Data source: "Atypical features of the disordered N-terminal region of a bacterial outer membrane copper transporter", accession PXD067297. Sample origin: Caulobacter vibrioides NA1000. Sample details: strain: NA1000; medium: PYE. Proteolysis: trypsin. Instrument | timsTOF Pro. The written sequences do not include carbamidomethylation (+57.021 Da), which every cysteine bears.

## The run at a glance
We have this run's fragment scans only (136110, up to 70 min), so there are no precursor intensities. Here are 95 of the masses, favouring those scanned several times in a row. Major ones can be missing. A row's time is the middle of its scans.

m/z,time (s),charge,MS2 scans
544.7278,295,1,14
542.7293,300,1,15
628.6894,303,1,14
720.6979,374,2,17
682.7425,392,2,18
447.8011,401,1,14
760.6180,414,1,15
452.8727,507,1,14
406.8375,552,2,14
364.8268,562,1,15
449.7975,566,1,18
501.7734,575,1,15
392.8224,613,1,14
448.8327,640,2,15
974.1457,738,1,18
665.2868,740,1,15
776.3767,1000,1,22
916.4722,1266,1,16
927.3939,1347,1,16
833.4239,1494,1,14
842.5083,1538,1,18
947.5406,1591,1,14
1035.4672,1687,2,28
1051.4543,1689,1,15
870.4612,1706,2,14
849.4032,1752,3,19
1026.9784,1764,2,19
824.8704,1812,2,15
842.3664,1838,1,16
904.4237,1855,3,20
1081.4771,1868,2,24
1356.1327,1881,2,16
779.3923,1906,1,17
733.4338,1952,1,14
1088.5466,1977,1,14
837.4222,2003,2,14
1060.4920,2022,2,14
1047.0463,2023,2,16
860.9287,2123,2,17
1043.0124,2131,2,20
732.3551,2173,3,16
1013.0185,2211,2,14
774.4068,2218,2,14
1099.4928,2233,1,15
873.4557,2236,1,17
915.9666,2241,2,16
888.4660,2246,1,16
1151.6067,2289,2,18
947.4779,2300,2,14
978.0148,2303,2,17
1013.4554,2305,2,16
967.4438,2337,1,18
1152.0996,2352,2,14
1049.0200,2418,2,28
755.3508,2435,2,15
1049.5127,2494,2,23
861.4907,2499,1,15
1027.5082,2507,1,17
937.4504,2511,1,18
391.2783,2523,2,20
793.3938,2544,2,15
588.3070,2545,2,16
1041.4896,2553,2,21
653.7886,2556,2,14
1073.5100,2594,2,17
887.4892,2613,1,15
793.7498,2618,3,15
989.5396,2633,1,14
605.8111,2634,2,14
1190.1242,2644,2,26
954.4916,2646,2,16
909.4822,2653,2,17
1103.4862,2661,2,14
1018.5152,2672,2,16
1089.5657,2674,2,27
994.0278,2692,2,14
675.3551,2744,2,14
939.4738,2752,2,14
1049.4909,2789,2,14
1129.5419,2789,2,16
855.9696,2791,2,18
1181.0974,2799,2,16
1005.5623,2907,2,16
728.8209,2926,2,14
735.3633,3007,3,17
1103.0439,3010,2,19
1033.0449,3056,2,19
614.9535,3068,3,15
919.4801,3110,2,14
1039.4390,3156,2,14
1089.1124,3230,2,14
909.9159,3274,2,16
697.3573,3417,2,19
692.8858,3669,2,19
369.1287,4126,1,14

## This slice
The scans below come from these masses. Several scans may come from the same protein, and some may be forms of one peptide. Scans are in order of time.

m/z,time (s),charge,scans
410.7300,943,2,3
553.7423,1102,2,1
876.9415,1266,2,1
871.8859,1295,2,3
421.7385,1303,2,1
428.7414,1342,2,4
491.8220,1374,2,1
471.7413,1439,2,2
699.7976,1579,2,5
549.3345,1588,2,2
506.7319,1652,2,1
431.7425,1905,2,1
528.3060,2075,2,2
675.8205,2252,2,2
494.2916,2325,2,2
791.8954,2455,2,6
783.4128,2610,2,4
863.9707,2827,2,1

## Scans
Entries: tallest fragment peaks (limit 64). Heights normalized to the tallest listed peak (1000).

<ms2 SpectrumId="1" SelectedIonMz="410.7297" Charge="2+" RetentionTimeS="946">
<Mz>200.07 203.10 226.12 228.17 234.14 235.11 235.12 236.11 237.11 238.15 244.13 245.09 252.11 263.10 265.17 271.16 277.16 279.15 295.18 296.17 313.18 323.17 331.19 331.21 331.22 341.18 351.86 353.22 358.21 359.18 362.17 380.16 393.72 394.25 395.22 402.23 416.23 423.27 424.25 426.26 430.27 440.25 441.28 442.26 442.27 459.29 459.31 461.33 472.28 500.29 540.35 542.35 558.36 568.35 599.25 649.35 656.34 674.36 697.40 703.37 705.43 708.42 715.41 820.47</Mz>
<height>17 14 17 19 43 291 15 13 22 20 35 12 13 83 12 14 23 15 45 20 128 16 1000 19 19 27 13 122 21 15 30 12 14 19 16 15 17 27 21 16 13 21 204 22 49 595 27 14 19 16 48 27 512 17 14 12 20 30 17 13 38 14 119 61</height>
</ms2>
Proposed sequence: DFVKPSK
Certainty: firm
From: Lysine--tRNA ligase (lysS, B8GXH3)
Peak identities: [(228.17, "int. VK"), (234.14, "y2"), (235.11, "a2"), (245.09, "b2-H2O"), (263.10, "b2"), (313.18, "y3-H2O"), (331.19, "y3"), (353.22, "y6++"), (362.17, "b3"), (441.28, "y4-H2O"), (442.27, "y4-NH3"), (459.29, "y4"), (540.35, "y5-H2O"), (558.36, "y5"), (656.34, "b6-H2O"), (674.36, "b6"), (705.43, "y6")]

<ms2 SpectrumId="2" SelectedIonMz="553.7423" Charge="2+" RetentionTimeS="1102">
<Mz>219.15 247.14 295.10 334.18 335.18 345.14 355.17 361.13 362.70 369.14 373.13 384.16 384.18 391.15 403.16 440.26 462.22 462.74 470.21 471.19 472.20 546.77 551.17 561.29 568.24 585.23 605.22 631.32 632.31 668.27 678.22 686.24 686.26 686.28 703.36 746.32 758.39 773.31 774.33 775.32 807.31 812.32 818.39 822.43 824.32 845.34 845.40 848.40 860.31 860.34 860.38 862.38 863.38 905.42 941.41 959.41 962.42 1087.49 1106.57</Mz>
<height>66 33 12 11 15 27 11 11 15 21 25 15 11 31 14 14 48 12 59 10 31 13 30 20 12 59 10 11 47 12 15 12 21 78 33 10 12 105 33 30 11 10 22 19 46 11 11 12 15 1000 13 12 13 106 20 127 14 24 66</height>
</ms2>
Proposed sequence: FVSSTDCYK
Certainty: firm
From: Lysine--tRNA ligase (lysS, B8GXH3)
Peak identities: [(219.15, "a2"), (334.18, "b3"), (391.15, "int. SSTD"), (470.21, "y3"), (585.23, "y4"), (668.27, "y5-H2O"), (686.28, "y5"), (773.31, "y6"), (860.34, "y7"), (959.41, "y8")]

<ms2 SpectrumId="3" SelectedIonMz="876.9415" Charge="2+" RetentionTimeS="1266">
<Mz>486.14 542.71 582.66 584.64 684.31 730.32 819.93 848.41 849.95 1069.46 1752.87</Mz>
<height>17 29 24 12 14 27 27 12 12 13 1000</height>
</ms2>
Proposed sequence: none found

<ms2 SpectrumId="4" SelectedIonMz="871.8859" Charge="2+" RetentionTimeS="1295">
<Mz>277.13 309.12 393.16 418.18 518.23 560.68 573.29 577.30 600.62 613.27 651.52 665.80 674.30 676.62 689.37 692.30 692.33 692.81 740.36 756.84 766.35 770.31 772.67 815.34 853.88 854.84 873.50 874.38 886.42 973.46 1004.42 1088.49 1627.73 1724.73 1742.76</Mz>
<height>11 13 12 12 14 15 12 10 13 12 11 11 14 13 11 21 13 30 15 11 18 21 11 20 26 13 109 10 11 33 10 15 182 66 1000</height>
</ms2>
Proposed sequence: DPFGTHDSFGAHNNAR
Certainty: good
From: Lysine--tRNA ligase (lysS, B8GXH3)
Peak identities: [(518.23, "b5"), (613.27, "y11++"), (692.30, "b13++"), (756.84, "y14-H2O++"), (770.31, "b7"), (886.42, "y8"), (973.46, "y9"), (1004.42, "b9"), (1088.49, "y10"), (1627.73, "y15"), (1742.76, "precursor")]

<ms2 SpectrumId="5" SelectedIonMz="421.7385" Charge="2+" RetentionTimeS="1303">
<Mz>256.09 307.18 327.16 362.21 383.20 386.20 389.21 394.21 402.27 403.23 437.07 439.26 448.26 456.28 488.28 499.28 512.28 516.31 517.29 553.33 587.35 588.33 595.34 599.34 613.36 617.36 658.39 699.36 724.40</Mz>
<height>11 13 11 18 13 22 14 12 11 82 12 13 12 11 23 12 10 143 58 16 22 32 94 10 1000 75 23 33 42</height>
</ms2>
Proposed sequence: TQPLLDR
Certainty: good
Runners-up: TPQILDR (speculative)
From: Lysine--tRNA ligase (lysS, B8GXH3)
Peak identities for the first candidate: [(327.16, "b3"), (362.21, "y6-H2O++"), (386.20, "y3-NH3"), (403.23, "y3"), (499.28, "y4-NH3"), (516.31, "y4"), (553.33, "b5"), (613.36, "y5"), (724.40, "y6-NH3")]

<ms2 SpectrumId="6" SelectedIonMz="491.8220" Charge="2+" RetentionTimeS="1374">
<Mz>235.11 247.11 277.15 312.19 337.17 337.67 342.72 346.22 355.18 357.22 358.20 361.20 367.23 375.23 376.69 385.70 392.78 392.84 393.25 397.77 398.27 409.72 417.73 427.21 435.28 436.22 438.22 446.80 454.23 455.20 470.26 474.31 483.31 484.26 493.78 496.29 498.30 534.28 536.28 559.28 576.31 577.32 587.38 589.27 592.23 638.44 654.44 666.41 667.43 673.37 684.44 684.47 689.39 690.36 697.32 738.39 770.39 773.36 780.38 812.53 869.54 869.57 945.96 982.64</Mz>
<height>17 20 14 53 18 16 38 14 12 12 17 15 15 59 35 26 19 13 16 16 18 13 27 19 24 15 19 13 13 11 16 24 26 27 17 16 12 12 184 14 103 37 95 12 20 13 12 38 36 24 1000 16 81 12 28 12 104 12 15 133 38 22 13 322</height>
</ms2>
Proposed sequence: LGKPLTVVR
Certainty: good
Runners-up: LGKPLVTVR (speculative)
From: Lysine--tRNA ligase (lysS, B8GXH3)
Peak identities for the first candidate: [(312.19, "int. PLT"), (342.72, "y6++"), (346.22, "b7-H2O++"), (397.77, "y7-H2O++"), (398.27, "y7-NH3++"), (435.28, "y8++"), (474.31, "y4"), (483.31, "precursor-NH3++"), (587.38, "y5"), (684.44, "y6"), (812.53, "y7"), (869.57, "y8"), (982.64, "precursor")]

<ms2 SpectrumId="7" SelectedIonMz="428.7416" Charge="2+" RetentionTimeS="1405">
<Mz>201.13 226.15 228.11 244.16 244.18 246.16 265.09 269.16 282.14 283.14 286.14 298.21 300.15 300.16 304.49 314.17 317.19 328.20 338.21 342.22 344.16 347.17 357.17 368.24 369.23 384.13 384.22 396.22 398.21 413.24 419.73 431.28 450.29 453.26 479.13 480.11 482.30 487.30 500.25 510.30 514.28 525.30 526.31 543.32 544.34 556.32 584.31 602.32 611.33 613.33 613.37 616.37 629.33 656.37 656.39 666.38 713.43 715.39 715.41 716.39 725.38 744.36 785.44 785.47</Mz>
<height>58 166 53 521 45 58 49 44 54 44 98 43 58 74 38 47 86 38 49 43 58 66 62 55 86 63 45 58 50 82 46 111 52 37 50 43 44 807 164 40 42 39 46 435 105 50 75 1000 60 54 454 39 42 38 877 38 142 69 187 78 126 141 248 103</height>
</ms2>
Proposed sequence: no peptide assigned

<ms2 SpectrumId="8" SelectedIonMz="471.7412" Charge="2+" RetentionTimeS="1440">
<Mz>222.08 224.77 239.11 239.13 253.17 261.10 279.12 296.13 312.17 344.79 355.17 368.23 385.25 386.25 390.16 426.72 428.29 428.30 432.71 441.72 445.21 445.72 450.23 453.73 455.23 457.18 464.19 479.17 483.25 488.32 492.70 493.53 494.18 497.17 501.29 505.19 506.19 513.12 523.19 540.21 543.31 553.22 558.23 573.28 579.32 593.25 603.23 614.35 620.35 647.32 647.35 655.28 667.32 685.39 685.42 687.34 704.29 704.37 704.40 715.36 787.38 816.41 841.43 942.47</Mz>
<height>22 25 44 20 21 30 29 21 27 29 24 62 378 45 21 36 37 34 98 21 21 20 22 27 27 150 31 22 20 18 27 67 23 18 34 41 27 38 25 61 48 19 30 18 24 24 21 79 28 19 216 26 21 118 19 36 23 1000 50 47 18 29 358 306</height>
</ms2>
Proposed sequence: THGFDPLR
Certainty: firm
From: Lysine--tRNA ligase (lysS, B8GXH3)
Peak identities: [(239.11, "b2"), (296.13, "b3"), (368.23, "y3-NH3"), (385.25, "y3"), (457.18, "int. HGFD"), (483.25, "y4-NH3"), (540.21, "b5-H2O"), (558.23, "b5"), (647.35, "y5"), (655.28, "b6"), (687.34, "y6-NH3"), (704.37, "y6"), (841.43, "y7"), (942.47, "precursor")]

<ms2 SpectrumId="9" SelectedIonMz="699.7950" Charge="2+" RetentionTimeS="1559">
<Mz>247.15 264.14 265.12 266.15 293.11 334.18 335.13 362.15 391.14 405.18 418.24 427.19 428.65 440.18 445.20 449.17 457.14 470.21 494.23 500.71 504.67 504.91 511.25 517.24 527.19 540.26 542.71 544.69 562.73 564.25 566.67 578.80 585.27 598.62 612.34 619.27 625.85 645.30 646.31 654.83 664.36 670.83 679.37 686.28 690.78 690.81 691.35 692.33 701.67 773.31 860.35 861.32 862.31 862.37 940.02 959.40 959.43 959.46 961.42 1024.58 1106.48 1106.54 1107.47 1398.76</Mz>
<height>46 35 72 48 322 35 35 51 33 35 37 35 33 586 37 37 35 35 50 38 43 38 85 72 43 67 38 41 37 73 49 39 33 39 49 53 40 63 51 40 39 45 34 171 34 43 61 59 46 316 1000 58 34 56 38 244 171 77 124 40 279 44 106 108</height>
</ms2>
Compared with scan 2, the neutral mass is about 292.11 Da heavier. The peaks in common include scan 2's y3, y5, y6, y7 and y8.
Proposed sequence: YEFVSSTDCYK
Certainty: firm
From: Lysine--tRNA ligase (lysS, B8GXH3)
Peak identities: [(265.12, "a2"), (293.11, "b2"), (334.18, "int. FVS"), (335.13, "y5-NH3++"), (391.14, "int. SSTD"), (440.18, "b3"), (470.21, "y3"), (686.28, "y5"), (690.78, "precursor-H2O++"), (773.31, "y6"), (860.35, "y7"), (959.40, "y8"), (1106.48, "y9")]

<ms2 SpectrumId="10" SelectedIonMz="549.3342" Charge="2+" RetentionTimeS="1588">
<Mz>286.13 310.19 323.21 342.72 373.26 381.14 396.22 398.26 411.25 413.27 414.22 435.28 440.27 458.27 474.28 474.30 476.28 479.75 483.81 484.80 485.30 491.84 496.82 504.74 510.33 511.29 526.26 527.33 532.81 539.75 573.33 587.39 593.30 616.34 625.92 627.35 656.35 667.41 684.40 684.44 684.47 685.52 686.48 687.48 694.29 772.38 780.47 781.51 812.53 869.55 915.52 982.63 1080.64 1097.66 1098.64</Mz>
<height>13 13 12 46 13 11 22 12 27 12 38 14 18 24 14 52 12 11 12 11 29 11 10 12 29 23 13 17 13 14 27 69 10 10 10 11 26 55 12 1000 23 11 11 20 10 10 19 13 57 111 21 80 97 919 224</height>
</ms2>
Against scan 6, this peptide measures about 115.02 Da heavier. The peaks in common include scan 6's y4, y5, y6, y6++, y7, y8 and y8++.
Proposed sequence: DLGKPLTVVR
Certainty: firm
From: Lysine--tRNA ligase (lysS, B8GXH3)
Peak identities: [(342.72, "y6++"), (373.26, "y3"), (396.22, "b4-H2O"), (398.26, "y7-NH3++"), (435.28, "y8++"), (474.30, "y4"), (510.33, "int. PLTVV"), (511.29, "b5"), (587.39, "y5"), (667.41, "y6-NH3"), (684.44, "y6"), (812.53, "y7"), (869.55, "y8"), (982.63, "y9"), (1097.66, "precursor")]

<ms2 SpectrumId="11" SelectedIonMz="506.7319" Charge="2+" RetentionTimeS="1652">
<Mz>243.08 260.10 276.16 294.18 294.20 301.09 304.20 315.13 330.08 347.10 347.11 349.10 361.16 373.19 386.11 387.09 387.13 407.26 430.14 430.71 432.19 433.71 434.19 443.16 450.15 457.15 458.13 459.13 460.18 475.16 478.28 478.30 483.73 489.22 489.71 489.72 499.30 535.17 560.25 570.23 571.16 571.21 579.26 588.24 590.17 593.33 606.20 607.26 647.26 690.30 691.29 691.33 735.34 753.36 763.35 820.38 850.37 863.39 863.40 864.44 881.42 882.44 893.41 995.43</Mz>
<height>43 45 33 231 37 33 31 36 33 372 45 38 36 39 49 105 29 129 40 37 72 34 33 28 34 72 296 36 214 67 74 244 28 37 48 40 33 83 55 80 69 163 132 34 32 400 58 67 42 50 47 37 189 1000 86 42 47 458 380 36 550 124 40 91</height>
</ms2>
Proposed sequence: MQCDALFK
Certainty: firm
From: Uridylate kinase (pyrH, Q9A705)
Peak identities: [(243.08, "b2-NH3"), (260.10, "b2"), (294.18, "y2"), (347.10, "int. CDA"), (407.26, "y3"), (460.18, "int. CDAL"), (475.16, "int. QCDA"), (478.30, "y4"), (535.17, "b4"), (593.33, "y5"), (606.20, "b5"), (735.34, "y6-H2O"), (753.36, "y6"), (863.40, "y7-H2O"), (881.42, "y7")]

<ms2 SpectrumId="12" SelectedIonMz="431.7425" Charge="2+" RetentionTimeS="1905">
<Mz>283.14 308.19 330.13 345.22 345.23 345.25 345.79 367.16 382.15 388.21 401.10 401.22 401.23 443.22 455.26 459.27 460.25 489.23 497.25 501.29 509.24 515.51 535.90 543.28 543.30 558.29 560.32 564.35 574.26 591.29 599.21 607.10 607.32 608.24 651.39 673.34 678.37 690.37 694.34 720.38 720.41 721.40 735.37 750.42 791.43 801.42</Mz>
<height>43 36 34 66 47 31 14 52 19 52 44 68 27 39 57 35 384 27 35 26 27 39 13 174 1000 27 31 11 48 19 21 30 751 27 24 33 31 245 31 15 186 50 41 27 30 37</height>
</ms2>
Proposed sequence: AAIFGIDR
Certainty: good
From: Lysine--tRNA ligase (lysS, B8GXH3)
Peak identities: [(443.22, "y4-NH3"), (460.25, "b5"), (607.32, "y5"), (720.41, "y6"), (791.43, "y7")]

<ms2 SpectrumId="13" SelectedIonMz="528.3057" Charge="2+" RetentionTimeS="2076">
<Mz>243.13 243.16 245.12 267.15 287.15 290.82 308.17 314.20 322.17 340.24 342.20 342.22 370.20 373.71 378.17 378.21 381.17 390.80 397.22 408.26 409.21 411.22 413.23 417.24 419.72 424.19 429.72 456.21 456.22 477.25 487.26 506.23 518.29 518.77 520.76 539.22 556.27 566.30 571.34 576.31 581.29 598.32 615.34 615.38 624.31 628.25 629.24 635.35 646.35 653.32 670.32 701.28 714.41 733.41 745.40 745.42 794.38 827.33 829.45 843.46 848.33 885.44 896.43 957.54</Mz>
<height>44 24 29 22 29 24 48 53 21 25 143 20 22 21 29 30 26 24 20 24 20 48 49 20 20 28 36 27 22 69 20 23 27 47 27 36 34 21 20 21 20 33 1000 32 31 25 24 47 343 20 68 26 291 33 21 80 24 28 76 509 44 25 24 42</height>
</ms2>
Proposed sequence: VLQ[Deamidated]VPTLER
Certainty: firm
From: Lysine--tRNA ligase (lysS, B8GXH3)
Peak identities: [(243.13, "int. LQ[Deamidated]"), (308.17, "y5++"), (314.20, "a3"), (342.20, "b3"), (413.23, "y7-H2O++"), (417.24, "y3"), (518.29, "y4"), (598.32, "y5-NH3"), (615.34, "y5"), (714.41, "y6"), (843.46, "y7")]

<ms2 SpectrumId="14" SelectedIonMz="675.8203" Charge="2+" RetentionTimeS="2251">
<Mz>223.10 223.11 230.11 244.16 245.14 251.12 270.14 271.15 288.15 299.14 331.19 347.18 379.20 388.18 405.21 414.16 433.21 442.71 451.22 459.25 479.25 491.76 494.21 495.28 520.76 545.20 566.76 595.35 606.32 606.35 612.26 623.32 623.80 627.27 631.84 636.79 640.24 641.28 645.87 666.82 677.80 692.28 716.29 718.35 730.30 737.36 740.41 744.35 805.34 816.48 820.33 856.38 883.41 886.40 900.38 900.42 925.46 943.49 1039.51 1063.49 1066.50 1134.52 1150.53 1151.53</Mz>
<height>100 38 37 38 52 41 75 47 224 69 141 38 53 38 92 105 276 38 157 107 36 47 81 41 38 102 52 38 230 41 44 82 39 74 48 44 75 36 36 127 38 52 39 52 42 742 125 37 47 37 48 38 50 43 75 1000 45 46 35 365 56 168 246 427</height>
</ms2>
Proposed sequence: SLSYYMFQSPK
Certainty: firm
From: Lysine--tRNA ligase (lysS, B8GXH3)
Peak identities: [(244.16, "y2"), (270.14, "b3-H2O"), (288.15, "b3"), (331.19, "y3"), (414.16, "int. SYY"), (433.21, "b4-H2O"), (451.22, "b4"), (459.25, "y4"), (545.20, "int. SYYM"), (566.76, "y9-H2O++"), (606.32, "y5"), (623.80, "y10-NH3++"), (666.82, "precursor-H2O++"), (737.36, "y6"), (883.41, "y7-NH3"), (900.42, "y7"), (1063.49, "y8"), (1150.53, "y9")]

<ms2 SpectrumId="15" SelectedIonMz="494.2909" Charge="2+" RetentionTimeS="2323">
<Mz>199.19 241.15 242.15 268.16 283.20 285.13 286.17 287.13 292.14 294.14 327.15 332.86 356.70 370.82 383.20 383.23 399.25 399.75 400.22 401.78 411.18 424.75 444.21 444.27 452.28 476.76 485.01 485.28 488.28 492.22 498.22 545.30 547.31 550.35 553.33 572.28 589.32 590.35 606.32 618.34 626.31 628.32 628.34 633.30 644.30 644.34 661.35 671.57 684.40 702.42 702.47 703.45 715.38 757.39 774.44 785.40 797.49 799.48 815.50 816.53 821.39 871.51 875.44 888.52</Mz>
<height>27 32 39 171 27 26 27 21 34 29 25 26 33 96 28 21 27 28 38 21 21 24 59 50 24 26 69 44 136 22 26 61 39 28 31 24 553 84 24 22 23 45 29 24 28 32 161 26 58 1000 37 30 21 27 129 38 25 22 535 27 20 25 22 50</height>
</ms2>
Proposed sequence: ATLLTALER
Certainty: firm
From: Lysine--tRNA ligase (lysS, B8GXH3)
Peak identities: [(286.17, "b3"), (287.13, "y2-NH3"), (399.25, "y7-H2O++"), (399.75, "y7-NH3++"), (400.22, "y3-NH3"), (485.28, "precursor-H2O++"), (488.28, "y4"), (553.33, "b6-H2O"), (589.32, "y5"), (684.40, "y6-H2O"), (702.42, "y6"), (797.49, "y7-H2O"), (815.50, "y7")]

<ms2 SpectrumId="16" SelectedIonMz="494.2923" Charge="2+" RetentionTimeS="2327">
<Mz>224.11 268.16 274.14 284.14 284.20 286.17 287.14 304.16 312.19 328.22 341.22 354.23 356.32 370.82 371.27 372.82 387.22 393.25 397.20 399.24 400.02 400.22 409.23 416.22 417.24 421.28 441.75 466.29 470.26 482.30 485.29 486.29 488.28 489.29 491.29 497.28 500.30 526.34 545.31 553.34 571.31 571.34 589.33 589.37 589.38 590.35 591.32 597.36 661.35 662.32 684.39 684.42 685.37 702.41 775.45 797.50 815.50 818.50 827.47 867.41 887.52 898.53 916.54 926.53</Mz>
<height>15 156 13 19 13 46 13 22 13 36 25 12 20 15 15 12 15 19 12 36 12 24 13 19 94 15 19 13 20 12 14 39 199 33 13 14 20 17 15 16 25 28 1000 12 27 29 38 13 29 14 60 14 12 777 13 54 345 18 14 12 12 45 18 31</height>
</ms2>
The same precursor as scan 15 and at about the same time. Recurring here: scan 15's b3, y4, y5, y6 and y7.
Proposed sequence: ATLLTALER
Certainty: firm
From: Lysine--tRNA ligase (lysS, B8GXH3)
Peak identities: [(268.16, "b3-H2O"), (286.17, "b3"), (287.14, "y2-NH3"), (304.16, "y2"), (328.22, "int. TLL"), (399.24, "y7-H2O++"), (400.22, "y3-NH3"), (417.24, "y3"), (482.30, "b5-H2O"), (485.29, "precursor-H2O++"), (488.28, "y4"), (500.30, "b5"), (553.34, "b6-H2O"), (571.31, "y5-H2O"), (571.34, "b6"), (589.33, "y5"), (684.39, "y6-H2O"), (684.42, "b7"), (702.41, "y6"), (797.50, "y7-H2O"), (815.50, "y7"), (898.53, "y8-H2O"), (916.54, "y8")]

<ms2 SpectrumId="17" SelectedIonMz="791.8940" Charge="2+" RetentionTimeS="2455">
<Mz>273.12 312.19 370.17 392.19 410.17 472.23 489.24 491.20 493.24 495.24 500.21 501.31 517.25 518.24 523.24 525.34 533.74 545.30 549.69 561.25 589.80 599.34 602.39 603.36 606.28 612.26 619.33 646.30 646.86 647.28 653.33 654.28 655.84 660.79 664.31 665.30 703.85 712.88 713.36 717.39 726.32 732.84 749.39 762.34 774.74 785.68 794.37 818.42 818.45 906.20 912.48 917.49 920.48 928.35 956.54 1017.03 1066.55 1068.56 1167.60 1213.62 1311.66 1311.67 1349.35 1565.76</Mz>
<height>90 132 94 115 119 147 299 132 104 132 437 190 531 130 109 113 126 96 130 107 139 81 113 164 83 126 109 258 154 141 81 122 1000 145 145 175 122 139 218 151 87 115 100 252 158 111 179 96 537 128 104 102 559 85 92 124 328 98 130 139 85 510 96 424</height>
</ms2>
Proposed sequence: TGNPFFTTDTAAALR
Certainty: firm
From: Uridylate kinase (pyrH, Q9A705)
Peak identities: [(273.12, "b3"), (370.17, "b4"), (493.24, "int. PFFT"), (500.21, "b5-NH3"), (501.31, "y5"), (517.25, "b5"), (646.30, "b6-H2O"), (647.28, "b6-NH3"), (655.84, "y12++"), (664.31, "b6"), (703.85, "y13-H2O++"), (717.39, "y7"), (818.45, "y8"), (1066.55, "y10"), (1213.62, "y11")]

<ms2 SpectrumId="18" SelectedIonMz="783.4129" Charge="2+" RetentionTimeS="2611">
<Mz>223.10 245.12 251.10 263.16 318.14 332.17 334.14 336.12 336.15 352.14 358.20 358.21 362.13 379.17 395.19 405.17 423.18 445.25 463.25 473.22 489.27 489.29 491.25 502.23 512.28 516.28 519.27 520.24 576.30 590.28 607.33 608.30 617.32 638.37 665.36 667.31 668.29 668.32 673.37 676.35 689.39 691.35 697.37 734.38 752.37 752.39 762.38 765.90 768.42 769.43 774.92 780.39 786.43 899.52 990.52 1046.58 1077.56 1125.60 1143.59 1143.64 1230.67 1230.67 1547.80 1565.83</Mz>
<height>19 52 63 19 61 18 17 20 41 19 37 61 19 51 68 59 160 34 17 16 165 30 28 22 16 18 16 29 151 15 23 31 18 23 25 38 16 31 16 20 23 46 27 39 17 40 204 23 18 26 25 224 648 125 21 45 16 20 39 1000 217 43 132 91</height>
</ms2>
Proposed sequence: ATYSPFLPISPSTGK
Certainty: firm
From: Lysine--tRNA ligase (lysS, B8GXH3)
Peak identities: [(251.10, "int. YS"), (318.14, "b3-H2O"), (336.15, "b3"), (358.21, "int. PFL"), (405.17, "b4-H2O"), (423.18, "b4"), (445.25, "int. SPFL"), (489.27, "y5"), (502.23, "b5-H2O"), (520.24, "b5"), (576.30, "y6"), (607.33, "y12-NH3++"), (667.31, "b6"), (689.39, "y7"), (697.37, "y13++"), (762.38, "b7-H2O"), (768.42, "y8-H2O"), (780.39, "b7"), (786.43, "y8"), (899.52, "y9"), (990.52, "b9"), (1046.58, "y10"), (1077.56, "b10"), (1143.64, "y11"), (1230.67, "y12")]

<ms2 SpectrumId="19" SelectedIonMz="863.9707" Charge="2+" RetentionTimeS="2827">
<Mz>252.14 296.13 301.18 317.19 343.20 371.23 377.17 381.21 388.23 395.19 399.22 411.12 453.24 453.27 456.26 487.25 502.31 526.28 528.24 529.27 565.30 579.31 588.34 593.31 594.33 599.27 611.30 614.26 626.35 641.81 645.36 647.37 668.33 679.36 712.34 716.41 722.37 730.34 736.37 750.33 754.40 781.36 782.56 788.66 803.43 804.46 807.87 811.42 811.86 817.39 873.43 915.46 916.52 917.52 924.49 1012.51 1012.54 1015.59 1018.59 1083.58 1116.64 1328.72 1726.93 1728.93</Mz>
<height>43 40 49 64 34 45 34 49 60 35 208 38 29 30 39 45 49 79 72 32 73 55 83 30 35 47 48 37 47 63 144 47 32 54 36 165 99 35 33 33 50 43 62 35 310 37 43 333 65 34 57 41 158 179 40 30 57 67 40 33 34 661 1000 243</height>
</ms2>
Proposed sequence: VALDPDTVLSAGSLAAAR
Certainty: firm
From: Acetylspermidine deacetylase (CCNA_02153, A0A0H3CB98)
Peak identities: [(317.19, "y3"), (371.23, "a4"), (381.21, "b4-H2O"), (388.23, "y4"), (399.22, "b4"), (526.28, "int. PDTVL"), (588.34, "y6"), (611.30, "b6"), (645.36, "y7"), (712.34, "b7"), (716.41, "y8"), (722.37, "y15++"), (803.43, "y9"), (811.42, "b8"), (916.52, "y10"), (917.52, "y10 13C"), (924.49, "b9"), (1015.59, "y11"), (1116.64, "y12"), (1328.72, "y14"), (1726.93, "precursor")]

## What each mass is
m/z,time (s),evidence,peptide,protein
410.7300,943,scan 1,DFVKPSK,lysS
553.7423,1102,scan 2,FVSSTDCYK,lysS
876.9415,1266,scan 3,no label,-
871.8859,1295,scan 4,DPFGTHDSFGAHNNAR,lysS
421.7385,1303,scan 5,TQPLLDR,lysS
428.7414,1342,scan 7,no label,-
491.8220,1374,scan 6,LGKPLTVVR,lysS
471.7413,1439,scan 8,THGFDPLR,lysS
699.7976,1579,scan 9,YEFVSSTDCYK,lysS
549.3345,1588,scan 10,DLGKPLTVVR,lysS
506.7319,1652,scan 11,MQCDALFK,pyrH
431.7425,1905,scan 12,AAIFGIDR,lysS
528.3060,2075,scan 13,VLQ[Deamidated]VPTLER,lysS
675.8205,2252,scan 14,SLSYYMFQSPK,lysS
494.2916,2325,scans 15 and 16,ATLLTALER,lysS
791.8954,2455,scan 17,TGNPFFTTDTAAALR,pyrH
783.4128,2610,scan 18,ATYSPFLPISPSTGK,lysS
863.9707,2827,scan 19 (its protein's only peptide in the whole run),VALDPDTVLSAGSLAAAR,Acetylspermidine deacetylase (A0A0H3CB98) (rests on one peptide)

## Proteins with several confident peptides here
- Scans 1, 2, 4, 5, 6, 8, 9, 10, 12, 13, 14, 15, 16 and 18: 13 peptides of Lysine--tRNA ligase (lysS, B8GXH3). These scans cover residues 132-157, 169-179, 185-193, 211-234, 342-352, 439-445, 456-462, 505-512 and 535-542 of its 552 residues.
- Scans 11 and 17: 2 peptides of Uridylate kinase (pyrH, Q9A705). These scans cover residues 139-153 and 157-164 of its 246 residues.